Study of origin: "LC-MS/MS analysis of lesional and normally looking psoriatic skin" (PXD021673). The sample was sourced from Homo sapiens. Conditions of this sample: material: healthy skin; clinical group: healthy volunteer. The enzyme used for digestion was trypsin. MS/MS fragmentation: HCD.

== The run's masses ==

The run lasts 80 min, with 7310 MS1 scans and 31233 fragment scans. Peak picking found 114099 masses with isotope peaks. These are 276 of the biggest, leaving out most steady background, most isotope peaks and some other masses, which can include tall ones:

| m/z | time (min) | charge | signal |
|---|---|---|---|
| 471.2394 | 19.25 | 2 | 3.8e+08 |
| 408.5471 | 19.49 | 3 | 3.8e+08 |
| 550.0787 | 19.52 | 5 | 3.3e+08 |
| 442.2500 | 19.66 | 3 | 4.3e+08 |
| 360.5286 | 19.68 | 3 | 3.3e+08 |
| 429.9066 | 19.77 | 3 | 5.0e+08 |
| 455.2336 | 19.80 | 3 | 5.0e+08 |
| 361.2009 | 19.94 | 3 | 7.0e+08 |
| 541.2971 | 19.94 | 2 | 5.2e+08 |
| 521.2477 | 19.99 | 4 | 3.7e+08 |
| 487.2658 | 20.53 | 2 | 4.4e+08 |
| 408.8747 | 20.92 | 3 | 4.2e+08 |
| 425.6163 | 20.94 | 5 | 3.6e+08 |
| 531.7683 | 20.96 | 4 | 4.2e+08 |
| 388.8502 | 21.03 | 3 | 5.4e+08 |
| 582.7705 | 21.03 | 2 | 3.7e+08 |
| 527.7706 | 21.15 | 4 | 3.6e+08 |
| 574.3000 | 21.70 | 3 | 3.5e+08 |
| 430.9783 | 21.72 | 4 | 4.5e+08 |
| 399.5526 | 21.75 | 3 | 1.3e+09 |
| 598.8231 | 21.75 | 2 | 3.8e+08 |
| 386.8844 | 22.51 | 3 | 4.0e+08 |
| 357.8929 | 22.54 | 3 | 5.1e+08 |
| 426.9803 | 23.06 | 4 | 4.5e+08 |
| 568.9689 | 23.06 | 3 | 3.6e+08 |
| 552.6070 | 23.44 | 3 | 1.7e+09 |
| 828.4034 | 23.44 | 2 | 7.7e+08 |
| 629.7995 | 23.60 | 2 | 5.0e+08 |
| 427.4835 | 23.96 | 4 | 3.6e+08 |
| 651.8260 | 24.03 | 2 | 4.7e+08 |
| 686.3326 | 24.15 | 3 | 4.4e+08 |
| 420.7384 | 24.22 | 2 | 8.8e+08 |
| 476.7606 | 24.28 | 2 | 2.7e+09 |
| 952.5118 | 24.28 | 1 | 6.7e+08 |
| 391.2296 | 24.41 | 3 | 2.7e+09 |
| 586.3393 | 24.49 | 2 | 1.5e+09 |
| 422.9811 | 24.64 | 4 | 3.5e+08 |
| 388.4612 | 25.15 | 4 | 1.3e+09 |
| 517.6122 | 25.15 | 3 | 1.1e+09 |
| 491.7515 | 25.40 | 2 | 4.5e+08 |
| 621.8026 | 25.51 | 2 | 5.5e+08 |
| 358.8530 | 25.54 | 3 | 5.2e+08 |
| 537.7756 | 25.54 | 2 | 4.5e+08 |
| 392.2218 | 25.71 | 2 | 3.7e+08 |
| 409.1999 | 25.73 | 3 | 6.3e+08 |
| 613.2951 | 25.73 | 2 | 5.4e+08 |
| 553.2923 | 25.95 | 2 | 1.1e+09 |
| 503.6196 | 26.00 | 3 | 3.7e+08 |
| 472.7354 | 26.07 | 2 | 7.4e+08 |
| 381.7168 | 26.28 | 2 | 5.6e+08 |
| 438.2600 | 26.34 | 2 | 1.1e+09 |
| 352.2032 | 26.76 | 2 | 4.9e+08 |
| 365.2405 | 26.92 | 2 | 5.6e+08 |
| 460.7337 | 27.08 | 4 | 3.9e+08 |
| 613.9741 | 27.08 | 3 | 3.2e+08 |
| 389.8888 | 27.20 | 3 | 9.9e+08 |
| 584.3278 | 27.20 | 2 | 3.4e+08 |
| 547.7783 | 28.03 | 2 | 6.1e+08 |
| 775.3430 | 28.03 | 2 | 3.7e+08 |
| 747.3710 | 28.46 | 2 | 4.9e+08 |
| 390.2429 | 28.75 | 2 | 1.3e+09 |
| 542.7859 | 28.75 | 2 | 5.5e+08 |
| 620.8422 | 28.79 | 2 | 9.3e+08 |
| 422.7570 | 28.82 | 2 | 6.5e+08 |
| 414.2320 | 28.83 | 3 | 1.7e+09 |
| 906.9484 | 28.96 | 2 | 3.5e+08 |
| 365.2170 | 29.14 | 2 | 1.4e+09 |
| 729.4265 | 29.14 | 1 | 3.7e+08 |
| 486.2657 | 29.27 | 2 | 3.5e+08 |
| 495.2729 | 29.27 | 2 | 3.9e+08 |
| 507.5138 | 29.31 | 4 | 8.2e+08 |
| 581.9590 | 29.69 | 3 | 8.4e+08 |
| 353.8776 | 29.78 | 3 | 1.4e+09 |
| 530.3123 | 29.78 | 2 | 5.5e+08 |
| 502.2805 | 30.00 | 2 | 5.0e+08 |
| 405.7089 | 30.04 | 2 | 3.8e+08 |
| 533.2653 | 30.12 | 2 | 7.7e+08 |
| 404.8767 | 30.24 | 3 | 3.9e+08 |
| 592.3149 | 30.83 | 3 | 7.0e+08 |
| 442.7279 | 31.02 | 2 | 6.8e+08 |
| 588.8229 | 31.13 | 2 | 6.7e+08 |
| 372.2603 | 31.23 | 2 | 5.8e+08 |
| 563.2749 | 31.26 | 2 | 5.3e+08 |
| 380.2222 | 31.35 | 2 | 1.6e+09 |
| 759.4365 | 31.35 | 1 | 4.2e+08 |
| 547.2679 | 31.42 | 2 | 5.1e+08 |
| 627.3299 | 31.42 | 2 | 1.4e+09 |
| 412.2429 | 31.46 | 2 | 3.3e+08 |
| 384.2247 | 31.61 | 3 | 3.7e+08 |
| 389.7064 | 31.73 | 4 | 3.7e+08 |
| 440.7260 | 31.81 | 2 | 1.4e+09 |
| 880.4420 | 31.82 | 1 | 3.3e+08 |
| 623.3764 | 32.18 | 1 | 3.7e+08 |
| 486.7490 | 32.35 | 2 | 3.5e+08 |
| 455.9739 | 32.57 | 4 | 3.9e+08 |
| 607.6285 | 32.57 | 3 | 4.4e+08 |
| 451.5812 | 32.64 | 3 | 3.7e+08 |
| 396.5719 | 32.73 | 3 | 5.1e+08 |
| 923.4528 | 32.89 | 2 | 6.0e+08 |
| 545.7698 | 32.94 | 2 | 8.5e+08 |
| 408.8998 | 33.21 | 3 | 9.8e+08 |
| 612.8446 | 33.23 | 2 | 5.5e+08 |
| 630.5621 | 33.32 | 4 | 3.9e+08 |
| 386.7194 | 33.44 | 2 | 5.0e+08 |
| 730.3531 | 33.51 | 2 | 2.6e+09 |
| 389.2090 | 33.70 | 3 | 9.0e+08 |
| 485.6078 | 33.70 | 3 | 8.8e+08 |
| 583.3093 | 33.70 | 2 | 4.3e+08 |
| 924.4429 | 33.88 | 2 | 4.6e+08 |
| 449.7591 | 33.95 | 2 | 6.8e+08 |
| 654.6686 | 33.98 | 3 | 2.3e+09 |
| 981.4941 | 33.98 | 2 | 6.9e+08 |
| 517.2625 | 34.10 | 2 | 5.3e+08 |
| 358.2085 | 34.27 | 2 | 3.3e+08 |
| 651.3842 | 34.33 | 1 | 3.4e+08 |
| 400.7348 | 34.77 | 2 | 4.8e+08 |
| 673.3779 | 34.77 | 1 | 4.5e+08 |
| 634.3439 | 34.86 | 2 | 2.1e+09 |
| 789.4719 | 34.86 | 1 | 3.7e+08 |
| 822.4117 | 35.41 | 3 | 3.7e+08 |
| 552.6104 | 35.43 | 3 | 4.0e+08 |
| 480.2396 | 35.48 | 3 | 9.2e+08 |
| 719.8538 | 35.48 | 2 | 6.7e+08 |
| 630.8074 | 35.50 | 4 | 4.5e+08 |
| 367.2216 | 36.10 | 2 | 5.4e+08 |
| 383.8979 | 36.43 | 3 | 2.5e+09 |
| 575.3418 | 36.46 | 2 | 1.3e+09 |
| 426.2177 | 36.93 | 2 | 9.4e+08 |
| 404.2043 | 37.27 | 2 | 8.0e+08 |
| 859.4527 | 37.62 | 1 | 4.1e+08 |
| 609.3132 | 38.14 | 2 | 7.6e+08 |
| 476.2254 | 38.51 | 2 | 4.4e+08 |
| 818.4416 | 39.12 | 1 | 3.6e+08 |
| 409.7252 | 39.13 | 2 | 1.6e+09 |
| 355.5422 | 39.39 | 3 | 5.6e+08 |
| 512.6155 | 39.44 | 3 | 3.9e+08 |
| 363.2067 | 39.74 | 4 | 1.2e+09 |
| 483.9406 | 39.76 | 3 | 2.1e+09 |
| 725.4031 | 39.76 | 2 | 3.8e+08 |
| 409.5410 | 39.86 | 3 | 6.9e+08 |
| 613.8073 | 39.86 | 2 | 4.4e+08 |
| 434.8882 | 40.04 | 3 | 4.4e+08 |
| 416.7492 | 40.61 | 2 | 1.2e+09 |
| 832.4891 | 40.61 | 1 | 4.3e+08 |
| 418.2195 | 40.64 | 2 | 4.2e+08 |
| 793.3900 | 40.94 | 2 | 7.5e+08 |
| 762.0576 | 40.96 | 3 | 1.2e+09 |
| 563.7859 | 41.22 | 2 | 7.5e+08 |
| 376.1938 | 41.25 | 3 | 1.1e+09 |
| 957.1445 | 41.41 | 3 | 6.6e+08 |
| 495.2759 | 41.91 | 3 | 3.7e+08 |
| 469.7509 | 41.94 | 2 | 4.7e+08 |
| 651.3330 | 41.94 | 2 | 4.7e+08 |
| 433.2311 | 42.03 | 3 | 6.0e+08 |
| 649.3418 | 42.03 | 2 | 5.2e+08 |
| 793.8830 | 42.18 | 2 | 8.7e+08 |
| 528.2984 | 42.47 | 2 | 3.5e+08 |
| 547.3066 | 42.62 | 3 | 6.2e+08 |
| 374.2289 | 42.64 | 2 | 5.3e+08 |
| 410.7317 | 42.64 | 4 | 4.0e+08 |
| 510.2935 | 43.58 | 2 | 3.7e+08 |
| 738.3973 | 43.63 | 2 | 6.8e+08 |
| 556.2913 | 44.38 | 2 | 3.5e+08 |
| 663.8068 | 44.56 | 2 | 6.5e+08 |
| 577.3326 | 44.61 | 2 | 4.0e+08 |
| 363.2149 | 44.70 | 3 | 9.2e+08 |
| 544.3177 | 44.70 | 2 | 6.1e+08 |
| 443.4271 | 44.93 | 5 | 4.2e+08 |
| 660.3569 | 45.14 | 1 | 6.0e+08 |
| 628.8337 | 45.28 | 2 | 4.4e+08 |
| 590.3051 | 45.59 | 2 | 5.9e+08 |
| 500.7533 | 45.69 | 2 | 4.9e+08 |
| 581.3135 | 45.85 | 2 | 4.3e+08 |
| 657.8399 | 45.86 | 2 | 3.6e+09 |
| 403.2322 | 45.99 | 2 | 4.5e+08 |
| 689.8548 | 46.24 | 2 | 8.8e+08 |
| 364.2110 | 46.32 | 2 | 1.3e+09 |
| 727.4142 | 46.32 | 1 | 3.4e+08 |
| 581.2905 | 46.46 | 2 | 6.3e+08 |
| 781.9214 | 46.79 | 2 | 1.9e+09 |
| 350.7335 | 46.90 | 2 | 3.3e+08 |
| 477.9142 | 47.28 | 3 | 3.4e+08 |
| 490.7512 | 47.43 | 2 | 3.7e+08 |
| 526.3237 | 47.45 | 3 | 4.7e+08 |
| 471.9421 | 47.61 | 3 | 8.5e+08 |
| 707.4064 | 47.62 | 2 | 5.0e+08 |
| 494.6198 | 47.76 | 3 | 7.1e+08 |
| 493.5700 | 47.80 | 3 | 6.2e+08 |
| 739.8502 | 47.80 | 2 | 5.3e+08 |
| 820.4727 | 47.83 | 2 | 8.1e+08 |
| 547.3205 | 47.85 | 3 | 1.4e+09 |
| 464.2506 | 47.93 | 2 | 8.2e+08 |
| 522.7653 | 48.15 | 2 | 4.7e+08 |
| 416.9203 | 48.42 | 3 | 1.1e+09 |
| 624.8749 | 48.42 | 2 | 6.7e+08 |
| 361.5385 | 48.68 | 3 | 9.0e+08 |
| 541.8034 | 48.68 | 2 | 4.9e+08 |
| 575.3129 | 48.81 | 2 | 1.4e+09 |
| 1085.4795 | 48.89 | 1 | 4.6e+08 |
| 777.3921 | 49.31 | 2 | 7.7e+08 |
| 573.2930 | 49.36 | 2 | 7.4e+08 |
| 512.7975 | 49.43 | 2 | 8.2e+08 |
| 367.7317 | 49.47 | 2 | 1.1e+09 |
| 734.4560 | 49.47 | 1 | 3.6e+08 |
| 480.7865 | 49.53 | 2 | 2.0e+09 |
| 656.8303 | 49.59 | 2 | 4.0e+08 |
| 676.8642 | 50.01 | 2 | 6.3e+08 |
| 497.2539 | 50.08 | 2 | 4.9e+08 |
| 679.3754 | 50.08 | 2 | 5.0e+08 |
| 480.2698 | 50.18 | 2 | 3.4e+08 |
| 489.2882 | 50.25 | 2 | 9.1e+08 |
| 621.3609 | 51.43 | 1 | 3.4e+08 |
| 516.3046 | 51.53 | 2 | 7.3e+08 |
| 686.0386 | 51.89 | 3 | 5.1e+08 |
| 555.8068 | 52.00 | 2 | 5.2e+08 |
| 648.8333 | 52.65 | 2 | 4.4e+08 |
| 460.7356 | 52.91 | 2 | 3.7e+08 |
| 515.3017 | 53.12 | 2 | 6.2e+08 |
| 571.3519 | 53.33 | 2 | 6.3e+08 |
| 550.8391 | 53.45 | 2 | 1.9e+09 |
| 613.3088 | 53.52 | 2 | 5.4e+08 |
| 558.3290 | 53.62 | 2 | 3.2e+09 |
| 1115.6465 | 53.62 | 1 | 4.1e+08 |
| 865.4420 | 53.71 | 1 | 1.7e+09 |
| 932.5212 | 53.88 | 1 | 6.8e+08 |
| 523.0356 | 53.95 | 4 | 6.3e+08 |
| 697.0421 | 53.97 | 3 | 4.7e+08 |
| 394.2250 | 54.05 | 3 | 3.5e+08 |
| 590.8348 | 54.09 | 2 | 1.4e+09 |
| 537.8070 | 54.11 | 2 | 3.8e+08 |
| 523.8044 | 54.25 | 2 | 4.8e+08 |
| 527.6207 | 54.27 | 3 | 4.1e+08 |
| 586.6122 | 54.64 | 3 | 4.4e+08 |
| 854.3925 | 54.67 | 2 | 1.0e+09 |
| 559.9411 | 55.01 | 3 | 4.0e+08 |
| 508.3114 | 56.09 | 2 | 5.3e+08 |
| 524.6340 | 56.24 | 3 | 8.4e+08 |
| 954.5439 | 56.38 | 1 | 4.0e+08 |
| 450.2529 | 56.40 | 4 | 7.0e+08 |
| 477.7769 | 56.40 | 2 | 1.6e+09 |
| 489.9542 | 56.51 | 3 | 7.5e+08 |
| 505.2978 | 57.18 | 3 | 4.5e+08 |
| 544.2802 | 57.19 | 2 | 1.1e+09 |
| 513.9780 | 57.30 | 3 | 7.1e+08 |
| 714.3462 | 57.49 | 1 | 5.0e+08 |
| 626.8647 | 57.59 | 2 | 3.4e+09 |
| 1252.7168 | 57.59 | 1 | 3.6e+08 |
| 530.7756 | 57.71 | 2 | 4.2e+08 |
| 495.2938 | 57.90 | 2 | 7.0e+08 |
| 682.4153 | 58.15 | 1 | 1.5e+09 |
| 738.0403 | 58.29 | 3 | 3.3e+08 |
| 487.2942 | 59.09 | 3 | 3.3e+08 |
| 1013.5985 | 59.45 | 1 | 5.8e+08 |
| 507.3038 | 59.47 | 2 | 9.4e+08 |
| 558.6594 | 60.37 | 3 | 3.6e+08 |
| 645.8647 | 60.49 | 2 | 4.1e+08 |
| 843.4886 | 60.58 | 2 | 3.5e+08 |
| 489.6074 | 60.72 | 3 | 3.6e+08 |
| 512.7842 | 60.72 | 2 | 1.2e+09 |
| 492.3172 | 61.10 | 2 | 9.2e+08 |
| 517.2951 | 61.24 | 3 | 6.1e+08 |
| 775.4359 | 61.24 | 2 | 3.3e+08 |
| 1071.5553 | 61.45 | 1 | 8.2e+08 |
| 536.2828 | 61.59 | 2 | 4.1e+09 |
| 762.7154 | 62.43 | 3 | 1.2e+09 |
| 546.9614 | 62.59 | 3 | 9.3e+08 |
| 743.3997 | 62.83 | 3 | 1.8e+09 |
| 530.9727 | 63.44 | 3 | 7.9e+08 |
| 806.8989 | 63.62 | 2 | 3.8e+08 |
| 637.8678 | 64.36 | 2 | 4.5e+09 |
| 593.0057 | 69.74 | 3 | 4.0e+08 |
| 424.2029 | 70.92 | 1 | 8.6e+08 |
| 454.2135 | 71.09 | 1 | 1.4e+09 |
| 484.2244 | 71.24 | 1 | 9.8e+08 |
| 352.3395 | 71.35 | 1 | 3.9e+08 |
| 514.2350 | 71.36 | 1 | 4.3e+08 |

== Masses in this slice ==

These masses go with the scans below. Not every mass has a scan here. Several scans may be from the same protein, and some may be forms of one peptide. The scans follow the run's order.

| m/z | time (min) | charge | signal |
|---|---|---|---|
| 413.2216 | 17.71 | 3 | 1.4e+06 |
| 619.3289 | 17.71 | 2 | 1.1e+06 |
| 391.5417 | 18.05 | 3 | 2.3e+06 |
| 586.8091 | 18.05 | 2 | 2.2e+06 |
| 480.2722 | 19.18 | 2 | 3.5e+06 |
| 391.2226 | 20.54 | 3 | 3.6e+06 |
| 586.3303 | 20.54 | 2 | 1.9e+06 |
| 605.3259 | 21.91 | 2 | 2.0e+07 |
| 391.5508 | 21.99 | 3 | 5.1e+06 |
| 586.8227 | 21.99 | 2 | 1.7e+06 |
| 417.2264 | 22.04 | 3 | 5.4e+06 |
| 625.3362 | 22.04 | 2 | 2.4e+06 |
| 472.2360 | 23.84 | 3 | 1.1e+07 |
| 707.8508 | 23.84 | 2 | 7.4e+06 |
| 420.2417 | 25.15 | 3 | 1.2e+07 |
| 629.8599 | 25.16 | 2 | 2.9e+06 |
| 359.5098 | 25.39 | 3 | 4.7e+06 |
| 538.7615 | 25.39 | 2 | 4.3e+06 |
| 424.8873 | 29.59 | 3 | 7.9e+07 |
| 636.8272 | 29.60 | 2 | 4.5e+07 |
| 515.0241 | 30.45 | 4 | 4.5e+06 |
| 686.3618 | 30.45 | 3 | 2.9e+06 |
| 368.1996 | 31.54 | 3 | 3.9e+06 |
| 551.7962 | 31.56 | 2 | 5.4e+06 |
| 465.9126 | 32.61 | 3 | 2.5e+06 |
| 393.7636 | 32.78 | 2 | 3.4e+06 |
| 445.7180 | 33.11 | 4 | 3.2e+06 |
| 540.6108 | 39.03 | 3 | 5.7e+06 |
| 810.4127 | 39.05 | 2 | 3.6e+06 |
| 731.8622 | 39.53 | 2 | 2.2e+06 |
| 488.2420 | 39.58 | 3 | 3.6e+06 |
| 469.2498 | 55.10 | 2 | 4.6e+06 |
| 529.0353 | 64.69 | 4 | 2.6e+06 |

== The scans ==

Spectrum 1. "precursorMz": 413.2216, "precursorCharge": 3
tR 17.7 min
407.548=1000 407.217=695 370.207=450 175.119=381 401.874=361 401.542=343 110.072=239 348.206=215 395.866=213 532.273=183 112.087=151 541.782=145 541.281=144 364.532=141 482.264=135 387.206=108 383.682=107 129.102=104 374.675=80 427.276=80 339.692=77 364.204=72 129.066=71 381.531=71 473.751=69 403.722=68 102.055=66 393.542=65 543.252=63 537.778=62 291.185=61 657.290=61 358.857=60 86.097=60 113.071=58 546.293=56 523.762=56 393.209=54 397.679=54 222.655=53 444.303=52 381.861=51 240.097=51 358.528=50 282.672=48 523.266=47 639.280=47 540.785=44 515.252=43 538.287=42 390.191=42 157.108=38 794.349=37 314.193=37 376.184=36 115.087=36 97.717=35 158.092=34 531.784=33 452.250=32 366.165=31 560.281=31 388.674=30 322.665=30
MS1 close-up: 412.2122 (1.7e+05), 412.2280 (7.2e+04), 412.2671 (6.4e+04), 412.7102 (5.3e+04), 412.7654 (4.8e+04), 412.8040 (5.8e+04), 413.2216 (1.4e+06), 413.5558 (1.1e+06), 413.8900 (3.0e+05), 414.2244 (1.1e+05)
Top hit: EQRENHLRR - 99%
Peak annotations: 86.097 is immonium L/I, 102.055 is a1, 110.072 is immonium H, 112.087 is immonium R-17, 157.108 is y1-18, 158.092 is y1-17, 175.119 is y1, 222.655 is y3^2, 240.097 is b2-18, 282.672 is y4-17^2, 291.185 is y4^2, 314.193 is y2-17, 339.692 is y5-17^2, 348.206 is y5^2, 370.207 is y8^3, 388.674 is b6-18^2, 397.679 is b6^2, 403.722 is y6-18^2, 407.217 is prec-18^3, 407.548 is prec-17^3, 427.276 is y3-17, 444.303 is y3, 482.264 is y7-17^2, 523.266 is b8-18^2, 523.762 is b8-17^2, 532.273 is b8^2, 543.252 is b4, 546.293 is y8-17^2, 639.280 is b5-18, 657.290 is b5, 794.349 is b6

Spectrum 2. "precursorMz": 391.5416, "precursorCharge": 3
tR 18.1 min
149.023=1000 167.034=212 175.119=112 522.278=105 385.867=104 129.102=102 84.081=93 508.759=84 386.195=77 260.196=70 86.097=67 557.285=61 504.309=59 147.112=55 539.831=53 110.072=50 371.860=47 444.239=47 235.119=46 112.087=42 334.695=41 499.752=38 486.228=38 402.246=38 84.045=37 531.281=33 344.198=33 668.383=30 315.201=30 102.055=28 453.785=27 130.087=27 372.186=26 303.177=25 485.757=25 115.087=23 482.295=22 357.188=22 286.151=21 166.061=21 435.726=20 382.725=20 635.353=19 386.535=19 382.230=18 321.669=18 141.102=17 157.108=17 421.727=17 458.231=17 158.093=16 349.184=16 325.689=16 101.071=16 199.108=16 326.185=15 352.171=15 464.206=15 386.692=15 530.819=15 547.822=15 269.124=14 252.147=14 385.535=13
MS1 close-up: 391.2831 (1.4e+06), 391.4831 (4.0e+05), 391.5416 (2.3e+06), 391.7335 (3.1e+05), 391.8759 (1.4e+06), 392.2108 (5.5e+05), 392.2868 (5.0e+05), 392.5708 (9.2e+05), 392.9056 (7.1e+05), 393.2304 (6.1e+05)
Top hit: REAEREVQR - 99%
Peak annotations: 84.045 is immonium E-18, 101.071 is immonium Q, 102.055 is immonium E, 112.087 is immonium R-17, 157.108 is y1-18, 158.093 is y1-17, 175.119 is y1, 269.124 is b2-17, 286.151 is b2, 303.177 is y2, 321.669 is b5^2, 344.198 is y5^2, 357.188 is b3, 385.535 is prec-18^3, 385.867 is prec-17^3, 386.195 is b6^2, 402.246 is y3, 435.726 is b7^2, 444.239 is y7^2, 486.228 is b4, 499.752 is b8^2, 508.759 is y8^2

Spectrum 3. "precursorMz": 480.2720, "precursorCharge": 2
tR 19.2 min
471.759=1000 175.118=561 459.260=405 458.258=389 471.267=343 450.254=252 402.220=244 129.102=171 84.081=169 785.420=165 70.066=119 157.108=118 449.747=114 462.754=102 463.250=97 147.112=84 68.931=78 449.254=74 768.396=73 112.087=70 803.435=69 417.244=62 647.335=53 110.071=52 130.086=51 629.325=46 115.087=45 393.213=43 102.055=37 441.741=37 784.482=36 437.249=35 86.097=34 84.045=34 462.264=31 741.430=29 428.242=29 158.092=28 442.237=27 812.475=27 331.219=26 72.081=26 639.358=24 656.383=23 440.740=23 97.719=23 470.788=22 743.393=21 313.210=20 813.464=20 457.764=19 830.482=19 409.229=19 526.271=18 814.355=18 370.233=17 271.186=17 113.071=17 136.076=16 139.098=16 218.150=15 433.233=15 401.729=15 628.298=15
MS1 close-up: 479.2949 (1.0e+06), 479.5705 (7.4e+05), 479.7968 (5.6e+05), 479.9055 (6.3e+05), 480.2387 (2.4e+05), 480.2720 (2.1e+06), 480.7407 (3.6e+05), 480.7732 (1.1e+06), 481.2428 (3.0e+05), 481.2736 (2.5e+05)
Top hit: RRTELER - 99%
Peak annotations: 84.045 is immonium E-18, 86.097 is immonium L/I, 102.055 is immonium E, 112.087 is immonium R-17, 157.108 is y1-18, 158.092 is y1-17, 175.118 is y1, 313.210 is b2, 393.213 is b6^2, 402.220 is y6^2, 417.244 is y3, 471.267 is prec-18^2, 471.759 is prec-17^2, 526.271 is b4-17, 629.325 is y5-18, 639.358 is b5-17, 647.335 is y5, 656.383 is b5, 768.396 is b6-17, 785.420 is b6, 803.435 is y6

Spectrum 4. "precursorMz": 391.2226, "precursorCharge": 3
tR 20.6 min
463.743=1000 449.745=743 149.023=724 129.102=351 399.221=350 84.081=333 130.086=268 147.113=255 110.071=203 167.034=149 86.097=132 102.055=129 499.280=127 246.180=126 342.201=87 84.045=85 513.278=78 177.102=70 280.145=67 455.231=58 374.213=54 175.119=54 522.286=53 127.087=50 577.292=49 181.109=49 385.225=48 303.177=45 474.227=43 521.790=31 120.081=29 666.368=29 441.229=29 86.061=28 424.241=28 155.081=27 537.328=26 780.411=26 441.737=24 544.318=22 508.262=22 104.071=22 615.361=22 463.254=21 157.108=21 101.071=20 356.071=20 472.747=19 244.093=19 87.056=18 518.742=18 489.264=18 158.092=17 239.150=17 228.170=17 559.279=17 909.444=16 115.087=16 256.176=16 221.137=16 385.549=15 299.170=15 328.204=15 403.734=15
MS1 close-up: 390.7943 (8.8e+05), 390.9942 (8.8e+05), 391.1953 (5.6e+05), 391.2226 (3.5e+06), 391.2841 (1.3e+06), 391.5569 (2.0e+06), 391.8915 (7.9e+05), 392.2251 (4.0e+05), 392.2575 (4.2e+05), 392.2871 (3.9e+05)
Top hit: RRQLENEVK - 99%
Peak annotations: 84.045 is immonium E-18, 84.081 is immonium K-17, 86.097 is immonium L/I, 87.056 is immonium N, 101.071 is immonium Q, 102.055 is immonium E, 129.102 is y1-18, 130.086 is y1-17, 147.113 is y1, 157.108 is b2^2, 221.137 is b3^2, 228.170 is y2-18, 244.093 is int(EN), 246.180 is y2, 342.201 is b5^2, 385.549 is prec-17^3, 399.221 is b6^2, 424.241 is b3-17, 455.231 is b7-17^2, 463.743 is b7^2, 489.264 is y4, 513.278 is b8^2, 537.328 is b4-17, 666.368 is b5-17, 780.411 is b6-17, 909.444 is b7-17

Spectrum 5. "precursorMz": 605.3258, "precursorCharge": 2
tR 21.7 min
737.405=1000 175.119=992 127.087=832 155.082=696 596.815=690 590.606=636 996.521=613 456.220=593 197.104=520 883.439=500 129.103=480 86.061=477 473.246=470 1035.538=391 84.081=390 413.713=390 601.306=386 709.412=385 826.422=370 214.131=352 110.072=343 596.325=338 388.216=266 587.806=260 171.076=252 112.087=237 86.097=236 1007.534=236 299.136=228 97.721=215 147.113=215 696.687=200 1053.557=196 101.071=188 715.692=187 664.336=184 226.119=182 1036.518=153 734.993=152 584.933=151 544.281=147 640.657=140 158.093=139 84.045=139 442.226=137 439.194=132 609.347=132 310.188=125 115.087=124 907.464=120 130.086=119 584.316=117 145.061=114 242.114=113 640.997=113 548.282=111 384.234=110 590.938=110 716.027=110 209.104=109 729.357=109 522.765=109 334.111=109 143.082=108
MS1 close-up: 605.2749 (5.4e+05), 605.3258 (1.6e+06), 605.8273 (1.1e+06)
Top hit: GRLGPQGAP(ox)GQR - 70% / another sequence or form - 30%
Peak annotations: 84.045 is immonium Q-17, 86.097 is immonium L/I, 101.071 is immonium Q, 112.087 is immonium R-17, 127.087 is int(GP-28), 143.082 is int(P(ox)G-28), 155.082 is int(GP), 158.093 is y1-17, 171.076 is int(P(ox)G), 175.119 is y1, 197.104 is b2-17, 214.131 is b2, 226.119 is int(PQ), 242.114 is int(GAP(ox)), 299.136 is int(P(ox)GQ), 310.188 is b3-17, 384.234 is b4, 413.713 is y8^2, 442.226 is y9^2, 456.220 is y4-17, 473.246 is y4, 544.281 is y5, 596.325 is prec-18^2, 596.815 is prec-17^2, 601.306 is y6, 609.347 is b6, 709.412 is a8, 729.357 is y7, 737.405 is b8, 826.422 is y8, 883.439 is y9, 907.464 is b10, 996.521 is y10, 1007.534 is a11, 1035.538 is b11

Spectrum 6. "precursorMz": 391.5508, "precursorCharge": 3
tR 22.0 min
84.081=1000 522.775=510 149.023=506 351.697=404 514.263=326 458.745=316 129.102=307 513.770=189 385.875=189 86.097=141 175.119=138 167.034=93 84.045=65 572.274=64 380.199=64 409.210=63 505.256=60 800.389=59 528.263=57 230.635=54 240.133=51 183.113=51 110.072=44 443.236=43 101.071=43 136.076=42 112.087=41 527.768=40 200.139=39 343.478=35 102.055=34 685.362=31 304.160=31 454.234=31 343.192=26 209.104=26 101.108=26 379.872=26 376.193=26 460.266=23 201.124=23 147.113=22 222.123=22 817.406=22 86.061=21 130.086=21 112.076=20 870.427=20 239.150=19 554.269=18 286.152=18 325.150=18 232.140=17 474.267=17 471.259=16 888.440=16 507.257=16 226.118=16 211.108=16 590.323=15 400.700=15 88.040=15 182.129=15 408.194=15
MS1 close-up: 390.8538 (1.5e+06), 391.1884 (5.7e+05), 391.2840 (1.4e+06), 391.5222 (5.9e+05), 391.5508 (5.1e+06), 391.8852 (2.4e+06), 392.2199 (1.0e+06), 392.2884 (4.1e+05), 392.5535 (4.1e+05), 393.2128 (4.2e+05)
Top hit: KQVDLERER - 99%
Peak annotations: 84.045 is immonium E-18, 84.081 is immonium K-17, 86.097 is immonium L/I, 88.040 is immonium D, 101.071 is immonium Q, 101.108 is a1, 102.055 is immonium E, 112.087 is immonium R-17, 175.119 is y1, 222.123 is y3-17^2, 230.635 is y3^2, 239.150 is b2-18, 240.133 is b2-17, 286.152 is y2-18, 304.160 is y2, 351.697 is y5^2, 385.875 is prec-17^3, 400.700 is y6-17^2, 409.210 is y6^2, 443.236 is y3-17, 454.234 is b4-17, 458.745 is y7^2, 460.266 is y3, 471.259 is b4, 513.770 is y8-18^2, 514.263 is y8-17^2, 522.775 is y8^2, 572.274 is y4-17, 685.362 is y5-17, 800.389 is y6-17

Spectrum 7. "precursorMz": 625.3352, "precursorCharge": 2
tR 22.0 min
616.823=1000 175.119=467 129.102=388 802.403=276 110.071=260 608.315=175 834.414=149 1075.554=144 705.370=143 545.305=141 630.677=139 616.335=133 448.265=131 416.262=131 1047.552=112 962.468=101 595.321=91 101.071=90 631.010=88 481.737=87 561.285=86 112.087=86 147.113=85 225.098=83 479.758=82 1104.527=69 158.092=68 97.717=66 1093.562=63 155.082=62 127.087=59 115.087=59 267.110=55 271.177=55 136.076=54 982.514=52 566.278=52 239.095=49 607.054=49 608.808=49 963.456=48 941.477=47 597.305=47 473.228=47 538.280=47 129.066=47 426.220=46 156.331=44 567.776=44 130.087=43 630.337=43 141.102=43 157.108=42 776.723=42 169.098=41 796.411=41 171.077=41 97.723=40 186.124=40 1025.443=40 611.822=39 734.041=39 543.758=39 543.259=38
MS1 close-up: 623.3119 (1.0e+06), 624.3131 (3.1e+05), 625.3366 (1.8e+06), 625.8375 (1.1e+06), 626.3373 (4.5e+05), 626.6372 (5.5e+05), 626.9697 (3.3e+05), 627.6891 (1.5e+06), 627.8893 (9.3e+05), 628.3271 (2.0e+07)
Top hit: KYRGAEEQLR - 99%
Peak annotations: 101.071 is immonium Q, 112.087 is immonium R-17, 129.066 is int(GA), 136.076 is immonium Y, 157.108 is y1-18, 158.092 is y1-17, 175.119 is y1, 271.177 is y2-17, 416.262 is y3, 448.265 is b3, 473.228 is b8-17^2, 479.758 is y8^2, 481.737 is b8^2, 538.280 is b9^2, 545.305 is y4, 561.285 is y9^2, 616.335 is prec-18^2, 616.823 is prec-17^2, 705.370 is b6, 802.403 is y7, 834.414 is b7, 941.477 is y8-17, 962.468 is b8, 1047.552 is a9, 1075.554 is b9

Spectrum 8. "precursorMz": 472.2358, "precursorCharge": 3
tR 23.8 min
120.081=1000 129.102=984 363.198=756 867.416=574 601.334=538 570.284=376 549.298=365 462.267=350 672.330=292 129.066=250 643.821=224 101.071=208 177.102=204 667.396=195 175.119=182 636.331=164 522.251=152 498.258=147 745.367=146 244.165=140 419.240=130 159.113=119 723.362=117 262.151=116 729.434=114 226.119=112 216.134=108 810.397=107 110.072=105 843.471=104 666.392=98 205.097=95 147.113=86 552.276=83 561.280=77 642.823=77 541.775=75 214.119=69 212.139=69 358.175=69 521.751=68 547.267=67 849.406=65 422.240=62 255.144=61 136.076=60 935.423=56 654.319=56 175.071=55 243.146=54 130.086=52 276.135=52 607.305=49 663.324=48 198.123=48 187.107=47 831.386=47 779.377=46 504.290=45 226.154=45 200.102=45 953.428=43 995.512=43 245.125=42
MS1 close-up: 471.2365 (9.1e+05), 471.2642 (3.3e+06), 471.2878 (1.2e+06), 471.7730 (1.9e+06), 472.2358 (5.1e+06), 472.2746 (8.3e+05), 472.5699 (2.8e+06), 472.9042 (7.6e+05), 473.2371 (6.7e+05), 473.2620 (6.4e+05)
Top hit: AGFGSKGSSSSVTSR - 99%
Peak annotations: 101.071 is a2, 120.081 is immonium F, 129.066 is b2, 159.113 is int(SV-28), 175.071 is int(SS), 175.119 is y1, 177.102 is int(GF-28), 187.107 is int(SV), 198.123 is int(SK-18), 205.097 is int(GF), 216.134 is int(SK), 245.125 is y2-17, 262.151 is y2, 276.135 is b3, 363.198 is y3, 462.267 is y4, 498.258 is y10^2, 541.775 is y11^2, 549.298 is y5, 561.280 is y12-18^2, 570.284 is y12^2, 636.331 is y6, 643.821 is y13^2, 663.324 is y14-18^2, 672.330 is y14^2, 723.362 is y7, 810.397 is y8, 849.406 is y9-18, 867.416 is y9, 935.423 is b11-18, 953.428 is b11, 995.512 is y10

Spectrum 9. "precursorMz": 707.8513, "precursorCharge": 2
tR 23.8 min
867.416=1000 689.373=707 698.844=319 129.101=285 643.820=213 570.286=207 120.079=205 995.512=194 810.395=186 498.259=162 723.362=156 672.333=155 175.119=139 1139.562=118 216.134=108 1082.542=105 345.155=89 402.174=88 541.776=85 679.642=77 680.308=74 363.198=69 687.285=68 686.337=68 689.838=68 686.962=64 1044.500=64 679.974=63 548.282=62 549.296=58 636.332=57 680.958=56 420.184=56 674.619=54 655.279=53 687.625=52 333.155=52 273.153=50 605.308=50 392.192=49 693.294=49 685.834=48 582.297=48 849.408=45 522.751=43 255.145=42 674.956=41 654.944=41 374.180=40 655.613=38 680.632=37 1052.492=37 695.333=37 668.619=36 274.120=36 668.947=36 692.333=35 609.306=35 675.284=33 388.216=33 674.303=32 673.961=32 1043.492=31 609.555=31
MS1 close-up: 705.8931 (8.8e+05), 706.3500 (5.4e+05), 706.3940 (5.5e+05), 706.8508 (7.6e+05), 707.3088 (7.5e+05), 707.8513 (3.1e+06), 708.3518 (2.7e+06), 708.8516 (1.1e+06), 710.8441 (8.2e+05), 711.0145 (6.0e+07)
Same neutral mass as scan 8, at another charge and at about the same time. The peaks in common include that scan's y8, y9, y10, y10^2, y11^2, y12^2, y13^2 and y14^2.
Top hit: AGFGSKGSSSSVTSR - 99%
Peak annotations: 120.079 is immonium F, 175.119 is y1, 216.134 is int(SK), 255.145 is int(GSK-18), 273.153 is int(GSK), 333.155 is b4, 363.198 is y3, 392.192 is a5, 402.174 is b5-18, 420.184 is b5, 498.259 is y10^2, 541.776 is y11^2, 548.282 is b6, 549.296 is y5, 570.286 is y12^2, 605.308 is b7, 636.332 is y6, 643.820 is y13^2, 672.333 is y14^2, 692.333 is b8, 698.844 is prec-18^2, 723.362 is y7, 810.395 is y8, 849.408 is y9-18, 867.416 is y9, 995.512 is y10, 1052.492 is b12, 1082.542 is y11, 1139.562 is y12

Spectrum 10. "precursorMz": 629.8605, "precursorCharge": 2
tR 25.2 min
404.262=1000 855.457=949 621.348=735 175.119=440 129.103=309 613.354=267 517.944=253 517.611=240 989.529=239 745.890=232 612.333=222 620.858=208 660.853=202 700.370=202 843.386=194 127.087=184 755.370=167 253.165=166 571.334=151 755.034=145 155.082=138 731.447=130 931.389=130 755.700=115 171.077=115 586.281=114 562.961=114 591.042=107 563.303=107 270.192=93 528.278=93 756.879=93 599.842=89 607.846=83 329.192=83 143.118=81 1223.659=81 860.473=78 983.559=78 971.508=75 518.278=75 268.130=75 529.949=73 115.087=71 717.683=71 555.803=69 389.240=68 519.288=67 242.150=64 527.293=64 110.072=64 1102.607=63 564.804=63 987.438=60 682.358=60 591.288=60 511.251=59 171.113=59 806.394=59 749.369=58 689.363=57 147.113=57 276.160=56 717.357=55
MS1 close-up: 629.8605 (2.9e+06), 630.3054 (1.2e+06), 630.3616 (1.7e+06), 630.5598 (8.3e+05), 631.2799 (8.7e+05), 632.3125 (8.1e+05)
Top hit: LREEIVDKTR - 99%
Peak annotations: 175.119 is y1, 253.165 is b2-17, 270.192 is b2, 404.262 is y3, 511.251 is b4-17, 519.288 is y4, 528.278 is b4, 564.804 is y9-17^2, 620.858 is prec-18^2, 621.348 is prec-17^2, 731.447 is y6, 855.457 is b7, 971.508 is y8-18, 983.559 is b8, 989.529 is y8

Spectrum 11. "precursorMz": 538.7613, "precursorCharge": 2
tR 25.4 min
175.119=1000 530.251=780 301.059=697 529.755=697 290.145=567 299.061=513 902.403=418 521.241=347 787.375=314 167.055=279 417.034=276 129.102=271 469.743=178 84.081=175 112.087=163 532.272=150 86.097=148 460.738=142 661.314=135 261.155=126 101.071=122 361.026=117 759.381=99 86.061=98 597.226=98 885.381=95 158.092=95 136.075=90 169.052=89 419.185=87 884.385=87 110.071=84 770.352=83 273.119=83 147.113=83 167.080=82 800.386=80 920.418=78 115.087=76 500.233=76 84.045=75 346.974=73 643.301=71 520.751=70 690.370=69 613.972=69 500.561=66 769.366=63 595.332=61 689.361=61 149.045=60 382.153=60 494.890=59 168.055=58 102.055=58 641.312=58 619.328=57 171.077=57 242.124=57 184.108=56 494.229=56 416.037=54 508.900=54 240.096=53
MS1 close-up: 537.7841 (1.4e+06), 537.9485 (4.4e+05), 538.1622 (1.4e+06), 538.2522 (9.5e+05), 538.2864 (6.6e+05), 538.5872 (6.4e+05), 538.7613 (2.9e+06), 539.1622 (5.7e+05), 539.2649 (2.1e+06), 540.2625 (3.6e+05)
Top hit: QMRELEDR - 99%
Peak annotations: 84.045 is immonium E-18, 86.097 is immonium L/I, 101.071 is a1, 102.055 is immonium E, 112.087 is immonium R-17, 158.092 is y1-17, 175.119 is y1, 273.119 is y2-17, 290.145 is y2, 419.185 is y3, 529.755 is prec-18^2, 530.251 is prec-17^2, 532.272 is y4, 641.312 is b5-17, 643.301 is y5-18, 661.314 is y5, 759.381 is a6, 769.366 is b6-18, 770.352 is b6-17, 787.375 is b6, 800.386 is y6-17, 884.385 is b7-18, 885.381 is b7-17, 902.403 is b7

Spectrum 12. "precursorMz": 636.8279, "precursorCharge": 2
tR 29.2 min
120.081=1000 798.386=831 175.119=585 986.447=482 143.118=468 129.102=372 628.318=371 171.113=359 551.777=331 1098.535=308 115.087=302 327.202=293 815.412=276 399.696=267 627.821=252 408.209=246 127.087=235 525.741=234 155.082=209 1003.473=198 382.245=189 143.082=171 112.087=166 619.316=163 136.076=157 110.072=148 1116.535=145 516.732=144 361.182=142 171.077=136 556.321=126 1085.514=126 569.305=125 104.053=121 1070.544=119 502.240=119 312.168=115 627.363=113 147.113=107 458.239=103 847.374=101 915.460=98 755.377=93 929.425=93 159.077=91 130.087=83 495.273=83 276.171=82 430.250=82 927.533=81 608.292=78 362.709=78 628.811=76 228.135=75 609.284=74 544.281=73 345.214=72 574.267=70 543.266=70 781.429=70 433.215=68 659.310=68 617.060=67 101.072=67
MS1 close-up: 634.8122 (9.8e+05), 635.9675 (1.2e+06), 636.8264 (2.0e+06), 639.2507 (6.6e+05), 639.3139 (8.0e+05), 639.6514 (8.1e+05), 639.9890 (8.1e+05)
Top hit: GIVGMP(ox)GQRGER - 99%
Peak annotations: 101.072 is immonium Q, 104.053 is immonium M, 112.087 is immonium R-17, 143.082 is int(P(ox)G-28), 143.118 is a2, 171.077 is int(P(ox)G), 171.113 is b2, 175.119 is y1, 327.202 is b4, 361.182 is y3, 399.696 is y7-17^2, 408.209 is y7^2, 430.250 is a5, 458.239 is b5, 502.240 is y9^2, 543.266 is y10-17^2, 551.777 is y10^2, 627.821 is prec-18^2, 628.318 is b7, 798.386 is y7-17, 815.412 is y7, 929.425 is y8-17, 986.447 is y9-17, 1003.473 is y9, 1070.544 is a11, 1085.514 is y10-17, 1098.535 is b11

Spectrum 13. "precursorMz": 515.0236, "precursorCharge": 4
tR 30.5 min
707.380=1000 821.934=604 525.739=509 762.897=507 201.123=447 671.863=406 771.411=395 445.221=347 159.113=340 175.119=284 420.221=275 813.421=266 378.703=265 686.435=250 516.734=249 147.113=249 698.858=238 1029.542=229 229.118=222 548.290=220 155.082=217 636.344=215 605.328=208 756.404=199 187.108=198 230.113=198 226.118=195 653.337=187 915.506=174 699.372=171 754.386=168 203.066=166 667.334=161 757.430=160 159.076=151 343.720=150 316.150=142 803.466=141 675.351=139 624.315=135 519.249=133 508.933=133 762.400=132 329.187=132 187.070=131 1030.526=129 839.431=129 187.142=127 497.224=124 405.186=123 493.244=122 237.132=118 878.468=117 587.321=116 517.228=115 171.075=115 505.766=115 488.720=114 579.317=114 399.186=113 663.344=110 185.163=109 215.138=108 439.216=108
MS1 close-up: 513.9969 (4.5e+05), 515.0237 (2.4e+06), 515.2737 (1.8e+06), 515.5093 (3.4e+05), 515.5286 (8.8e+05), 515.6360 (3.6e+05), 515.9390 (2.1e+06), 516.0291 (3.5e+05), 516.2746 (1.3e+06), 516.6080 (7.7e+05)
Top hit: VSDLTQAANKNNDALRQAK - 99%
Peak annotations: 147.113 is y1, 159.076 is int(DA-28), 159.113 is a2, 187.070 is int(DA), 187.108 is b2, 187.142 is int(LT-28), 201.123 is y2-17, 203.066 is int(SD), 215.138 is int(LT), 229.118 is int(DL), 230.113 is int(TQ), 316.150 is int(SDL), 343.720 is y6^2, 505.766 is b10-18^2, 548.290 is y15^3, 579.317 is y10^2, 636.344 is y11^2, 653.337 is y18^3, 663.344 is y12-17^2, 671.863 is y12^2, 686.435 is y6, 707.380 is y13^2, 762.400 is y14-18^2, 762.897 is y14-17^2, 771.411 is y14^2, 813.421 is y15-17^2, 821.934 is y15^2, 878.468 is y16^2, 915.506 is y8, 1029.542 is y9

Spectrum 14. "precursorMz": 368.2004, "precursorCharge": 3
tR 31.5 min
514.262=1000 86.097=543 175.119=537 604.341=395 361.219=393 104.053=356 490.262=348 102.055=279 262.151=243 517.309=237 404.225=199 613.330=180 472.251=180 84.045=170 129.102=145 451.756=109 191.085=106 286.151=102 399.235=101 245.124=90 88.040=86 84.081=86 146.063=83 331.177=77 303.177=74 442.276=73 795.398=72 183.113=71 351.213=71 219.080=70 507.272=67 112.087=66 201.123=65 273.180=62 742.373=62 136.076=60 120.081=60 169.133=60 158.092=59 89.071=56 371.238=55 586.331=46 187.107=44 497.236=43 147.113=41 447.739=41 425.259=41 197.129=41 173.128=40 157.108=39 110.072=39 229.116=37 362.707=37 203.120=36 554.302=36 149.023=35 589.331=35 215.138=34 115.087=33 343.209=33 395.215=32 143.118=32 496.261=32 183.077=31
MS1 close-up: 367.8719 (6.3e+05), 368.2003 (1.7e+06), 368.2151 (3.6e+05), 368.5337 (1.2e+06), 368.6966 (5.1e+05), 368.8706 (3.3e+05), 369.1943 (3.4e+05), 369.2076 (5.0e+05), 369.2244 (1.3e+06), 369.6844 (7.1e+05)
Top hit: RELDVEVSR - 99%
Peak annotations: 84.045 is immonium E-18, 86.097 is immonium L/I, 88.040 is immonium D, 102.055 is immonium E, 112.087 is immonium R-17, 157.108 is y1-18, 158.092 is y1-17, 175.119 is y1, 187.107 is int(VS), 201.123 is int(LD-28), 229.116 is int(LD), 245.124 is y2-17, 262.151 is y2, 286.151 is b2, 343.209 is y3-18, 361.219 is y3, 371.238 is a3, 399.235 is b3, 472.251 is y4-18, 490.262 is y4, 497.236 is b4-17, 514.262 is b4, 589.331 is y5, 613.330 is b5, 742.373 is b6

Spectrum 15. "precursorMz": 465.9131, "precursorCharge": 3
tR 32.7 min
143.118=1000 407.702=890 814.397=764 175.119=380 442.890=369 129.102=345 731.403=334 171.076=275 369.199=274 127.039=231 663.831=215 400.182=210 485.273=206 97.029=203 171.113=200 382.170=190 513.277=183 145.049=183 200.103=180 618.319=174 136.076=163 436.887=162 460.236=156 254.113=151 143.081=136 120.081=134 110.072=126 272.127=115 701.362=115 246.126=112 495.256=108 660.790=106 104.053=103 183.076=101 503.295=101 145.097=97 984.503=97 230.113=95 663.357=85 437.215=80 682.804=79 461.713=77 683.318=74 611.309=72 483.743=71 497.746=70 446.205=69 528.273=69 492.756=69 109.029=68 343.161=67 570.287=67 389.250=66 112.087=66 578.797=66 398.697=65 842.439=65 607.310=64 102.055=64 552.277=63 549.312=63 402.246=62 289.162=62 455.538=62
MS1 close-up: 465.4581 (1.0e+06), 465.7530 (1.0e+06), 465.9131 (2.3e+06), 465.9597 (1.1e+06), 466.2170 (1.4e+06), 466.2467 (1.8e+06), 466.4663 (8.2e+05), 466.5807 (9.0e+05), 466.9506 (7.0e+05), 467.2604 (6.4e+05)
Top hit: RRQYENFINR - 90%
Peak annotations: 102.055 is immonium E, 112.087 is immonium R-17, 120.081 is immonium F, 136.076 is immonium Y, 175.119 is y1, 289.162 is y2, 402.246 is y3, 460.236 is prec-17^3, 497.746 is b7^2, 549.312 is y4, 611.309 is b9^2, 663.357 is y5
Likely co-fragmented peptide: AQIDNLTR [z=2] - 200.103 is b2, 389.250 is y3, 503.295 is y4, 618.319 is y5, 731.403 is y6

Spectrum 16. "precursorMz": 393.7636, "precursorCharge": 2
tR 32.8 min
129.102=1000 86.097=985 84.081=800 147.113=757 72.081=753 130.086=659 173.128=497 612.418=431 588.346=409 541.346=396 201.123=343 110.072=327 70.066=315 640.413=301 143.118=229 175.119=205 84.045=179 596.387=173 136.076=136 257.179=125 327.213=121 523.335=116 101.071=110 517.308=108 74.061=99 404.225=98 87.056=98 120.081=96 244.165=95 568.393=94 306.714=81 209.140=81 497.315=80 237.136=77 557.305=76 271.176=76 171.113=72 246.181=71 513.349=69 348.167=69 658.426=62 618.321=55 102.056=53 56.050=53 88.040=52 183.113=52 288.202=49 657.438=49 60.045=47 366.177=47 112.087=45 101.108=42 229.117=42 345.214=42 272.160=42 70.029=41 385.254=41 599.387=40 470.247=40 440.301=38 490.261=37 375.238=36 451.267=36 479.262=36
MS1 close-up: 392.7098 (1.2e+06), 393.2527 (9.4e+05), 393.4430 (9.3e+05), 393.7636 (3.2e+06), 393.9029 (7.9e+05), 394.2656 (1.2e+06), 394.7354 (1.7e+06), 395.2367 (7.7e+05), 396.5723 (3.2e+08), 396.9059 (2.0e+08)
Top hit: GLRITVK - 95%
Peak annotations: 72.081 is immonium V, 74.061 is immonium T, 84.081 is immonium K-17, 86.097 is immonium L/I, 101.108 is immonium K, 112.087 is immonium R-17, 129.102 is y1-18, 130.086 is y1-17, 143.118 is a2, 147.113 is y1, 171.113 is b2, 246.181 is y2, 271.176 is b5^2, 327.213 is b3, 385.254 is prec-17^2, 440.301 is b4, 513.349 is a5, 523.335 is b5-18, 541.346 is b5, 599.387 is y5-17, 612.418 is a6, 640.413 is b6

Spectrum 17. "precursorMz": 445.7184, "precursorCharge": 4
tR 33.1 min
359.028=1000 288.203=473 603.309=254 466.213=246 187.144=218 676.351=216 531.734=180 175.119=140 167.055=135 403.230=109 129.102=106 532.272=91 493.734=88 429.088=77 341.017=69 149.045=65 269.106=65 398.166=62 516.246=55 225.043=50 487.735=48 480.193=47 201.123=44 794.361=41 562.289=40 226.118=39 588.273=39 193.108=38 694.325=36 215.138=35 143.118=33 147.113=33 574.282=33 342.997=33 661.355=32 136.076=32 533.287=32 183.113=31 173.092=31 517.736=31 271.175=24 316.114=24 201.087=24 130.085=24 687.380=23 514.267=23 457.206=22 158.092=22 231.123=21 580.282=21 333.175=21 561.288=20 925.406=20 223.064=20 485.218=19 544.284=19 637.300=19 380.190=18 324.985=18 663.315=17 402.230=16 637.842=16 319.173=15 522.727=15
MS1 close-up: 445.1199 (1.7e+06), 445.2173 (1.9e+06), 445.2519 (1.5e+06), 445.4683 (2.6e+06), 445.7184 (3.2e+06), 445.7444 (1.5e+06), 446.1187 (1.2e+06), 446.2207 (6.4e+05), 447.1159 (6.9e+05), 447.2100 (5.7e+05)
Top hit: HMKHPQGDMIAEDIR as its M+2 isotope - 99%
Peak annotations: 158.092 is y1-17, 175.119 is y1, 269.106 is b2, 271.175 is y2-17, 288.203 is y2, 316.114 is int(AED), 380.190 is b6^2, 398.166 is int(PQGD), 403.230 is y3, 457.206 is b8-18^2, 466.213 is b8^2, 514.267 is y4-18, 516.246 is b4-18, 522.727 is b9-18^2, 531.734 is b9^2, 532.272 is y4, 588.273 is b10^2, 603.309 is y5

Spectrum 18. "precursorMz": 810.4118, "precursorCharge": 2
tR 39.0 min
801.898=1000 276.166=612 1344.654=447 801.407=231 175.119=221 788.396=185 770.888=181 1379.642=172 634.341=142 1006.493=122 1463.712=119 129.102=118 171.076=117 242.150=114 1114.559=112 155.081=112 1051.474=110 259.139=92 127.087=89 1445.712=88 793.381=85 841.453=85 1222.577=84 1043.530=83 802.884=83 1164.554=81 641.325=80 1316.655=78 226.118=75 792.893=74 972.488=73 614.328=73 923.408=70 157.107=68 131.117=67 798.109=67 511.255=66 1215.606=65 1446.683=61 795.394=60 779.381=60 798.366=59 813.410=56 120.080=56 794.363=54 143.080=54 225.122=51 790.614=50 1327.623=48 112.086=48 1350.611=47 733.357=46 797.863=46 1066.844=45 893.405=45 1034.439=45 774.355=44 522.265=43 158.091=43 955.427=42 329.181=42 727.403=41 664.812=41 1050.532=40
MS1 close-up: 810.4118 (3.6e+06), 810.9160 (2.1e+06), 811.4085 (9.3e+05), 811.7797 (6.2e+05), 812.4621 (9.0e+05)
Top hit: RLQSEINMAATETR - 99%
Peak annotations: 112.086 is immonium R-17, 143.080 is int(AA), 157.107 is y1-18, 158.091 is y1-17, 175.119 is y1, 242.150 is int(LQ), 259.139 is y2-17, 276.166 is y2, 329.181 is int(LQS), 522.265 is b9^2, 614.328 is b5, 727.403 is b6, 779.381 is y7, 801.407 is prec-18^2, 801.898 is prec-17^2, 841.453 is b7, 893.405 is y8, 972.488 is b8, 1006.493 is y9, 1043.530 is b9, 1114.559 is b10, 1215.606 is b11, 1222.577 is y11, 1316.655 is a12, 1327.623 is b12-17, 1344.654 is b12, 1350.611 is y12, 1445.712 is b13, 1446.683 is y13-17, 1463.712 is y13

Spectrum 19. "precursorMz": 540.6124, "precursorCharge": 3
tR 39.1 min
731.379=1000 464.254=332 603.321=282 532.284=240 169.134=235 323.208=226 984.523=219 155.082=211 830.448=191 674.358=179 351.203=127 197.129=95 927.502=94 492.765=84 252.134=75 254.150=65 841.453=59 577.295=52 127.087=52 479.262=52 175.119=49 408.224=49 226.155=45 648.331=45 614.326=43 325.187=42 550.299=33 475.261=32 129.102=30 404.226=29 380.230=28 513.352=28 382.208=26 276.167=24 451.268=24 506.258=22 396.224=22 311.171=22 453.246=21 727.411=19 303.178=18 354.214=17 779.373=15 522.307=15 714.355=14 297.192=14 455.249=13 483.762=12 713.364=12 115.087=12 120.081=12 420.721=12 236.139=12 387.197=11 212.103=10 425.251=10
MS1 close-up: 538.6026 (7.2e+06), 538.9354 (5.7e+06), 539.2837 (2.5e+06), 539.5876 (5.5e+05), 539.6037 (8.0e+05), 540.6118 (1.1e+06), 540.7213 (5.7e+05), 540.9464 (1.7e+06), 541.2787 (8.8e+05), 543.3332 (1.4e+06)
The same neutral mass as scan 18, at another charge and at about the same time. Shared peaks include that scan's b5, b6, b7, y1, y2 and y7.
Top hit: RLQSEINMAATETR - 90%
Peak annotations: 127.087 is b2-17^2, 175.119 is y1, 276.167 is y2, 387.197 is y3-18, 506.258 is y4, 577.295 is y5, 614.326 is b5, 648.331 is y6, 714.355 is b13-18^2, 727.411 is b6, 779.373 is y7, 841.453 is b7

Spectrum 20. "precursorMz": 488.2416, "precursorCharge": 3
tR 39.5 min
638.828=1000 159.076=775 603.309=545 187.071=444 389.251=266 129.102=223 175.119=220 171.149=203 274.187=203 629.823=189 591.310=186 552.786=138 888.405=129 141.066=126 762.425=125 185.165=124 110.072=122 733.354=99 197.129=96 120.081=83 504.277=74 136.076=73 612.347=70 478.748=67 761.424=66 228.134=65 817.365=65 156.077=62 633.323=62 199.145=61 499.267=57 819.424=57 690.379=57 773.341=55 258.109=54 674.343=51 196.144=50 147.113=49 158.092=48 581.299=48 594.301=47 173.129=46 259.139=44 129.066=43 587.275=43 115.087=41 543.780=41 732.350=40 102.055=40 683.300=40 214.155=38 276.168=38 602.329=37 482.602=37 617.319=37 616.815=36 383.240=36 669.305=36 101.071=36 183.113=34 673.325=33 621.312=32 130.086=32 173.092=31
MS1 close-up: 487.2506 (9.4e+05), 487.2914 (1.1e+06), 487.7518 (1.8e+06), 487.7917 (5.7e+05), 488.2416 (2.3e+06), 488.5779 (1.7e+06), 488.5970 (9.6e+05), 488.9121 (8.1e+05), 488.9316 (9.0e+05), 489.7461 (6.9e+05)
Top hit: DAATEREVSDLTR - 99%
Peak annotations: 102.055 is immonium E, 158.092 is y1-17, 159.076 is a2, 173.092 is int(AT), 175.119 is y1, 187.071 is b2, 258.109 is b3, 259.139 is y2-17, 276.168 is y2, 389.251 is y3, 504.277 is y4, 543.780 is y9-18^2, 552.786 is y9^2, 591.310 is y5, 594.301 is y10-18^2, 603.309 is y10^2, 629.823 is y11-18^2, 638.828 is y11^2, 674.343 is y12^2, 690.379 is y6, 773.341 is b7, 819.424 is y7

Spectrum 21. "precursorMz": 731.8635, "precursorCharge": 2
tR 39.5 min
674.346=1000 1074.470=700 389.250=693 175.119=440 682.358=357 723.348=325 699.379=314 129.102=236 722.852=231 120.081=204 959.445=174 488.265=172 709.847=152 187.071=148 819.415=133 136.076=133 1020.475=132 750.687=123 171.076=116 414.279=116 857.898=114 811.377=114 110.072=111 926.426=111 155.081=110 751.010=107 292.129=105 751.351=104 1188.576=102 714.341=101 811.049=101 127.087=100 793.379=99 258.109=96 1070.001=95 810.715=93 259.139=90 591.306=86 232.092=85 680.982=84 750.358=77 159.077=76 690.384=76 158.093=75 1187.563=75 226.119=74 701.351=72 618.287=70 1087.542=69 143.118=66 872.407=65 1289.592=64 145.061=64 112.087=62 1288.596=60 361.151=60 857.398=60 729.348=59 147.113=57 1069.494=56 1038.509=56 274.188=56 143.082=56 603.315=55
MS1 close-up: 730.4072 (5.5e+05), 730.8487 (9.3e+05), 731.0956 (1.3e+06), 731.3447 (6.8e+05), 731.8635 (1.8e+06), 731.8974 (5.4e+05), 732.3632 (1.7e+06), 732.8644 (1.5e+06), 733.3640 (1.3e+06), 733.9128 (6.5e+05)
The same neutral mass as scan 20, at another charge and at about the same time. Shared peaks include that scan's b3, y1, y3, y5, y6, y7, y10^2 and y12^2.
Top hit: DAATEREVSDLTR - 99%
Peak annotations: 112.087 is immonium R-17, 143.082 is int(AA), 158.093 is y1-17, 159.077 is a2, 175.119 is y1, 187.071 is b2, 258.109 is b3, 259.139 is y2-17, 389.250 is y3, 488.265 is y8^2, 591.306 is y5, 603.315 is y10^2, 674.346 is y12^2, 690.384 is y6, 722.852 is prec-18^2, 723.348 is prec-17^2, 819.415 is y7, 872.407 is b8, 959.445 is b9, 1074.470 is b10, 1087.542 is y9-17, 1187.563 is b11, 1188.576 is y10-17, 1288.596 is b12, 1289.592 is b12 M+1

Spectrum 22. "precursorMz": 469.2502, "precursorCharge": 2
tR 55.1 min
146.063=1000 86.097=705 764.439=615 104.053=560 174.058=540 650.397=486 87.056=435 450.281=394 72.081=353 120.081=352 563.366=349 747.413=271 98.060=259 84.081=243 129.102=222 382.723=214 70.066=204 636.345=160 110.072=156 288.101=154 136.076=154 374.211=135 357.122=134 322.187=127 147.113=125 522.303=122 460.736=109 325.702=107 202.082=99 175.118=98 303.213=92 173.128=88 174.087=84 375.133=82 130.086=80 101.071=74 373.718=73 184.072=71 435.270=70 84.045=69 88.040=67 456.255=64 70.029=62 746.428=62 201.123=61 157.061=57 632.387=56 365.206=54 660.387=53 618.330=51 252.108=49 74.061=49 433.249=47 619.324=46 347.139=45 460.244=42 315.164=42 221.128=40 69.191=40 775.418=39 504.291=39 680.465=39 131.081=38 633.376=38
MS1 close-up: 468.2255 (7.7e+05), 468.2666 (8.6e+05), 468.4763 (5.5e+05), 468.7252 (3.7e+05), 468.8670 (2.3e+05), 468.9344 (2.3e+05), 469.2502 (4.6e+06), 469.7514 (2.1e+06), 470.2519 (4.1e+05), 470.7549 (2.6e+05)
Top hit: (ac)-MNSLFRK - 99%
Peak annotations: 84.081 is immonium K-17, 86.097 is immonium L/I, 87.056 is immonium N, 104.053 is immonium M, 120.081 is immonium F, 129.102 is y1-18, 130.086 is y1-17, 146.063 is a1, 147.113 is y1, 173.128 is int(SL-28), 174.058 is b1, 174.087 is int(NS-28), 184.072 is int(NS-18), 201.123 is int(SL), 202.082 is int(NS), 288.101 is b2, 303.213 is y2, 315.164 is int(NSL), 325.702 is y5^2, 347.139 is a3, 357.122 is b3-18, 373.718 is y6-18^2, 374.211 is y6-17^2, 375.133 is b3, 382.723 is y6^2, 450.281 is y3, 460.244 is prec-18^2, 460.736 is prec-17^2, 504.291 is int(SLFR), 563.366 is y4, 632.387 is y5-18, 633.376 is y5-17, 650.397 is y5, 746.428 is y6-18, 747.413 is y6-17, 764.439 is y6

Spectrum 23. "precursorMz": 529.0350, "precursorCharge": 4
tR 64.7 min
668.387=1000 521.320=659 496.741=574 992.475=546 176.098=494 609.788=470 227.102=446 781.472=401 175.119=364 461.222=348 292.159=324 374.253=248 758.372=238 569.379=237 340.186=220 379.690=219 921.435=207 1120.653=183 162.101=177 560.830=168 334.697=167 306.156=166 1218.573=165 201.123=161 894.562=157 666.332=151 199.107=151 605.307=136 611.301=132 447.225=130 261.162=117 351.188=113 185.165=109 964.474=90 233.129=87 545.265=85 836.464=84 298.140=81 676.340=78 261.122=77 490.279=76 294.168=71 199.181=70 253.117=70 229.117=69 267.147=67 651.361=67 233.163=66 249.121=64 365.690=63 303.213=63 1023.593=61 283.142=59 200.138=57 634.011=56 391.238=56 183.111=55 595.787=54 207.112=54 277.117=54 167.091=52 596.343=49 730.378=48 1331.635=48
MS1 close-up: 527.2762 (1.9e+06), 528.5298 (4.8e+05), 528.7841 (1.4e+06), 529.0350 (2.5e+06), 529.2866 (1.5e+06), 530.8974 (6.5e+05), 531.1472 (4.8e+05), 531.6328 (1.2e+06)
Top hit: unidentified

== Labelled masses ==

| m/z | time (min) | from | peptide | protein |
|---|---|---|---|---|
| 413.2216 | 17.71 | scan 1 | EQRENHLRR | PPL |
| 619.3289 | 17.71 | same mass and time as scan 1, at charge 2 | EQRENHLRR | PPL |
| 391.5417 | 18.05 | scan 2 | REAEREVQR | PPL |
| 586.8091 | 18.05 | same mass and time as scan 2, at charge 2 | REAEREVQR | PPL |
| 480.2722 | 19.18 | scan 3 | RRTELER | PPL |
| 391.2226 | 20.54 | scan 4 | RRQLENEVK | PPL |
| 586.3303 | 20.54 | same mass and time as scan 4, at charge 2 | RRQLENEVK | PPL |
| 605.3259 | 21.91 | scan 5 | GRLGPQGAP(ox)GQR (uncertain) | COL5A2, if the peptide is right |
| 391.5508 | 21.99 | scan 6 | KQVDLERER | PPL |
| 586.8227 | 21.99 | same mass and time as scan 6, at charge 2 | KQVDLERER | PPL |
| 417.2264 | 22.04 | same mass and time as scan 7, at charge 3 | KYRGAEEQLR | PPL |
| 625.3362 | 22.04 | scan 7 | KYRGAEEQLR | PPL |
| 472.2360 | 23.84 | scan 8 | AGFGSKGSSSSVTSR | DES |
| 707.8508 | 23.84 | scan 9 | AGFGSKGSSSSVTSR | DES |
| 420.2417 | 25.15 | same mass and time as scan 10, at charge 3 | LREEIVDKTR | PPL |
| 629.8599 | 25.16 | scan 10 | LREEIVDKTR | PPL |
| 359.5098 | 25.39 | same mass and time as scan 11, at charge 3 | QMRELEDR | DES |
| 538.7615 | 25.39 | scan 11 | QMRELEDR | DES |
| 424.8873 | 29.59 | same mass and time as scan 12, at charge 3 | GIVGMP(ox)GQRGER | COL5A2 |
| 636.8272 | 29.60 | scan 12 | GIVGMP(ox)GQRGER | COL5A2 |
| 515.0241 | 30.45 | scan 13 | VSDLTQAANKNNDALRQAK | DES |
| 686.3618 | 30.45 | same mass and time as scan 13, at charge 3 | VSDLTQAANKNNDALRQAK | DES |
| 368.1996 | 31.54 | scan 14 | RELDVEVSR | PPL |
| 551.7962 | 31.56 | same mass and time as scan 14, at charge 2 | RELDVEVSR | PPL |
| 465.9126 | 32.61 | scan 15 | RRQYENFINR | PPL |
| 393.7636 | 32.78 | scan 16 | GLRITVK | RPL12 |
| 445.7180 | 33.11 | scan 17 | HMKHPQGDMIAEDIR as its M+2 isotope | PPL |
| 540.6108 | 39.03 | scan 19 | RLQSEINMAATETR | PPL |
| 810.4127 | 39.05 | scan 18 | RLQSEINMAATETR | PPL |
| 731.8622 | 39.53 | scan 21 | DAATEREVSDLTR | PPL |
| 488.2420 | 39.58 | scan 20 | DAATEREVSDLTR | PPL |
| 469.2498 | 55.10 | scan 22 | (ac)-MNSLFRK | PPL |
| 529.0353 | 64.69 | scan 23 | no label | - |

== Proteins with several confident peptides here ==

- Scans 1, 2, 3, 4, 6, 7, 10, 14, 15, 17, 18, 19, 20, 21 and 22: 13 peptides of Periplakin (PPL, O60437). These scans cover residues 1-7, 94-108, 252-261, 906-914, 1123-1135, 1201-1210, 1251-1260, 1321-1329, 1395-1401, 1414-1422, 1531-1539, 1581-1594 and 1648-1656 of its 1756 residues.
- Scans 8, 9, 11 and 13: 3 peptides of Desmin (DES, P17661). These scans cover residues 38-52, 300-318 and 348-355 of its 470 residues.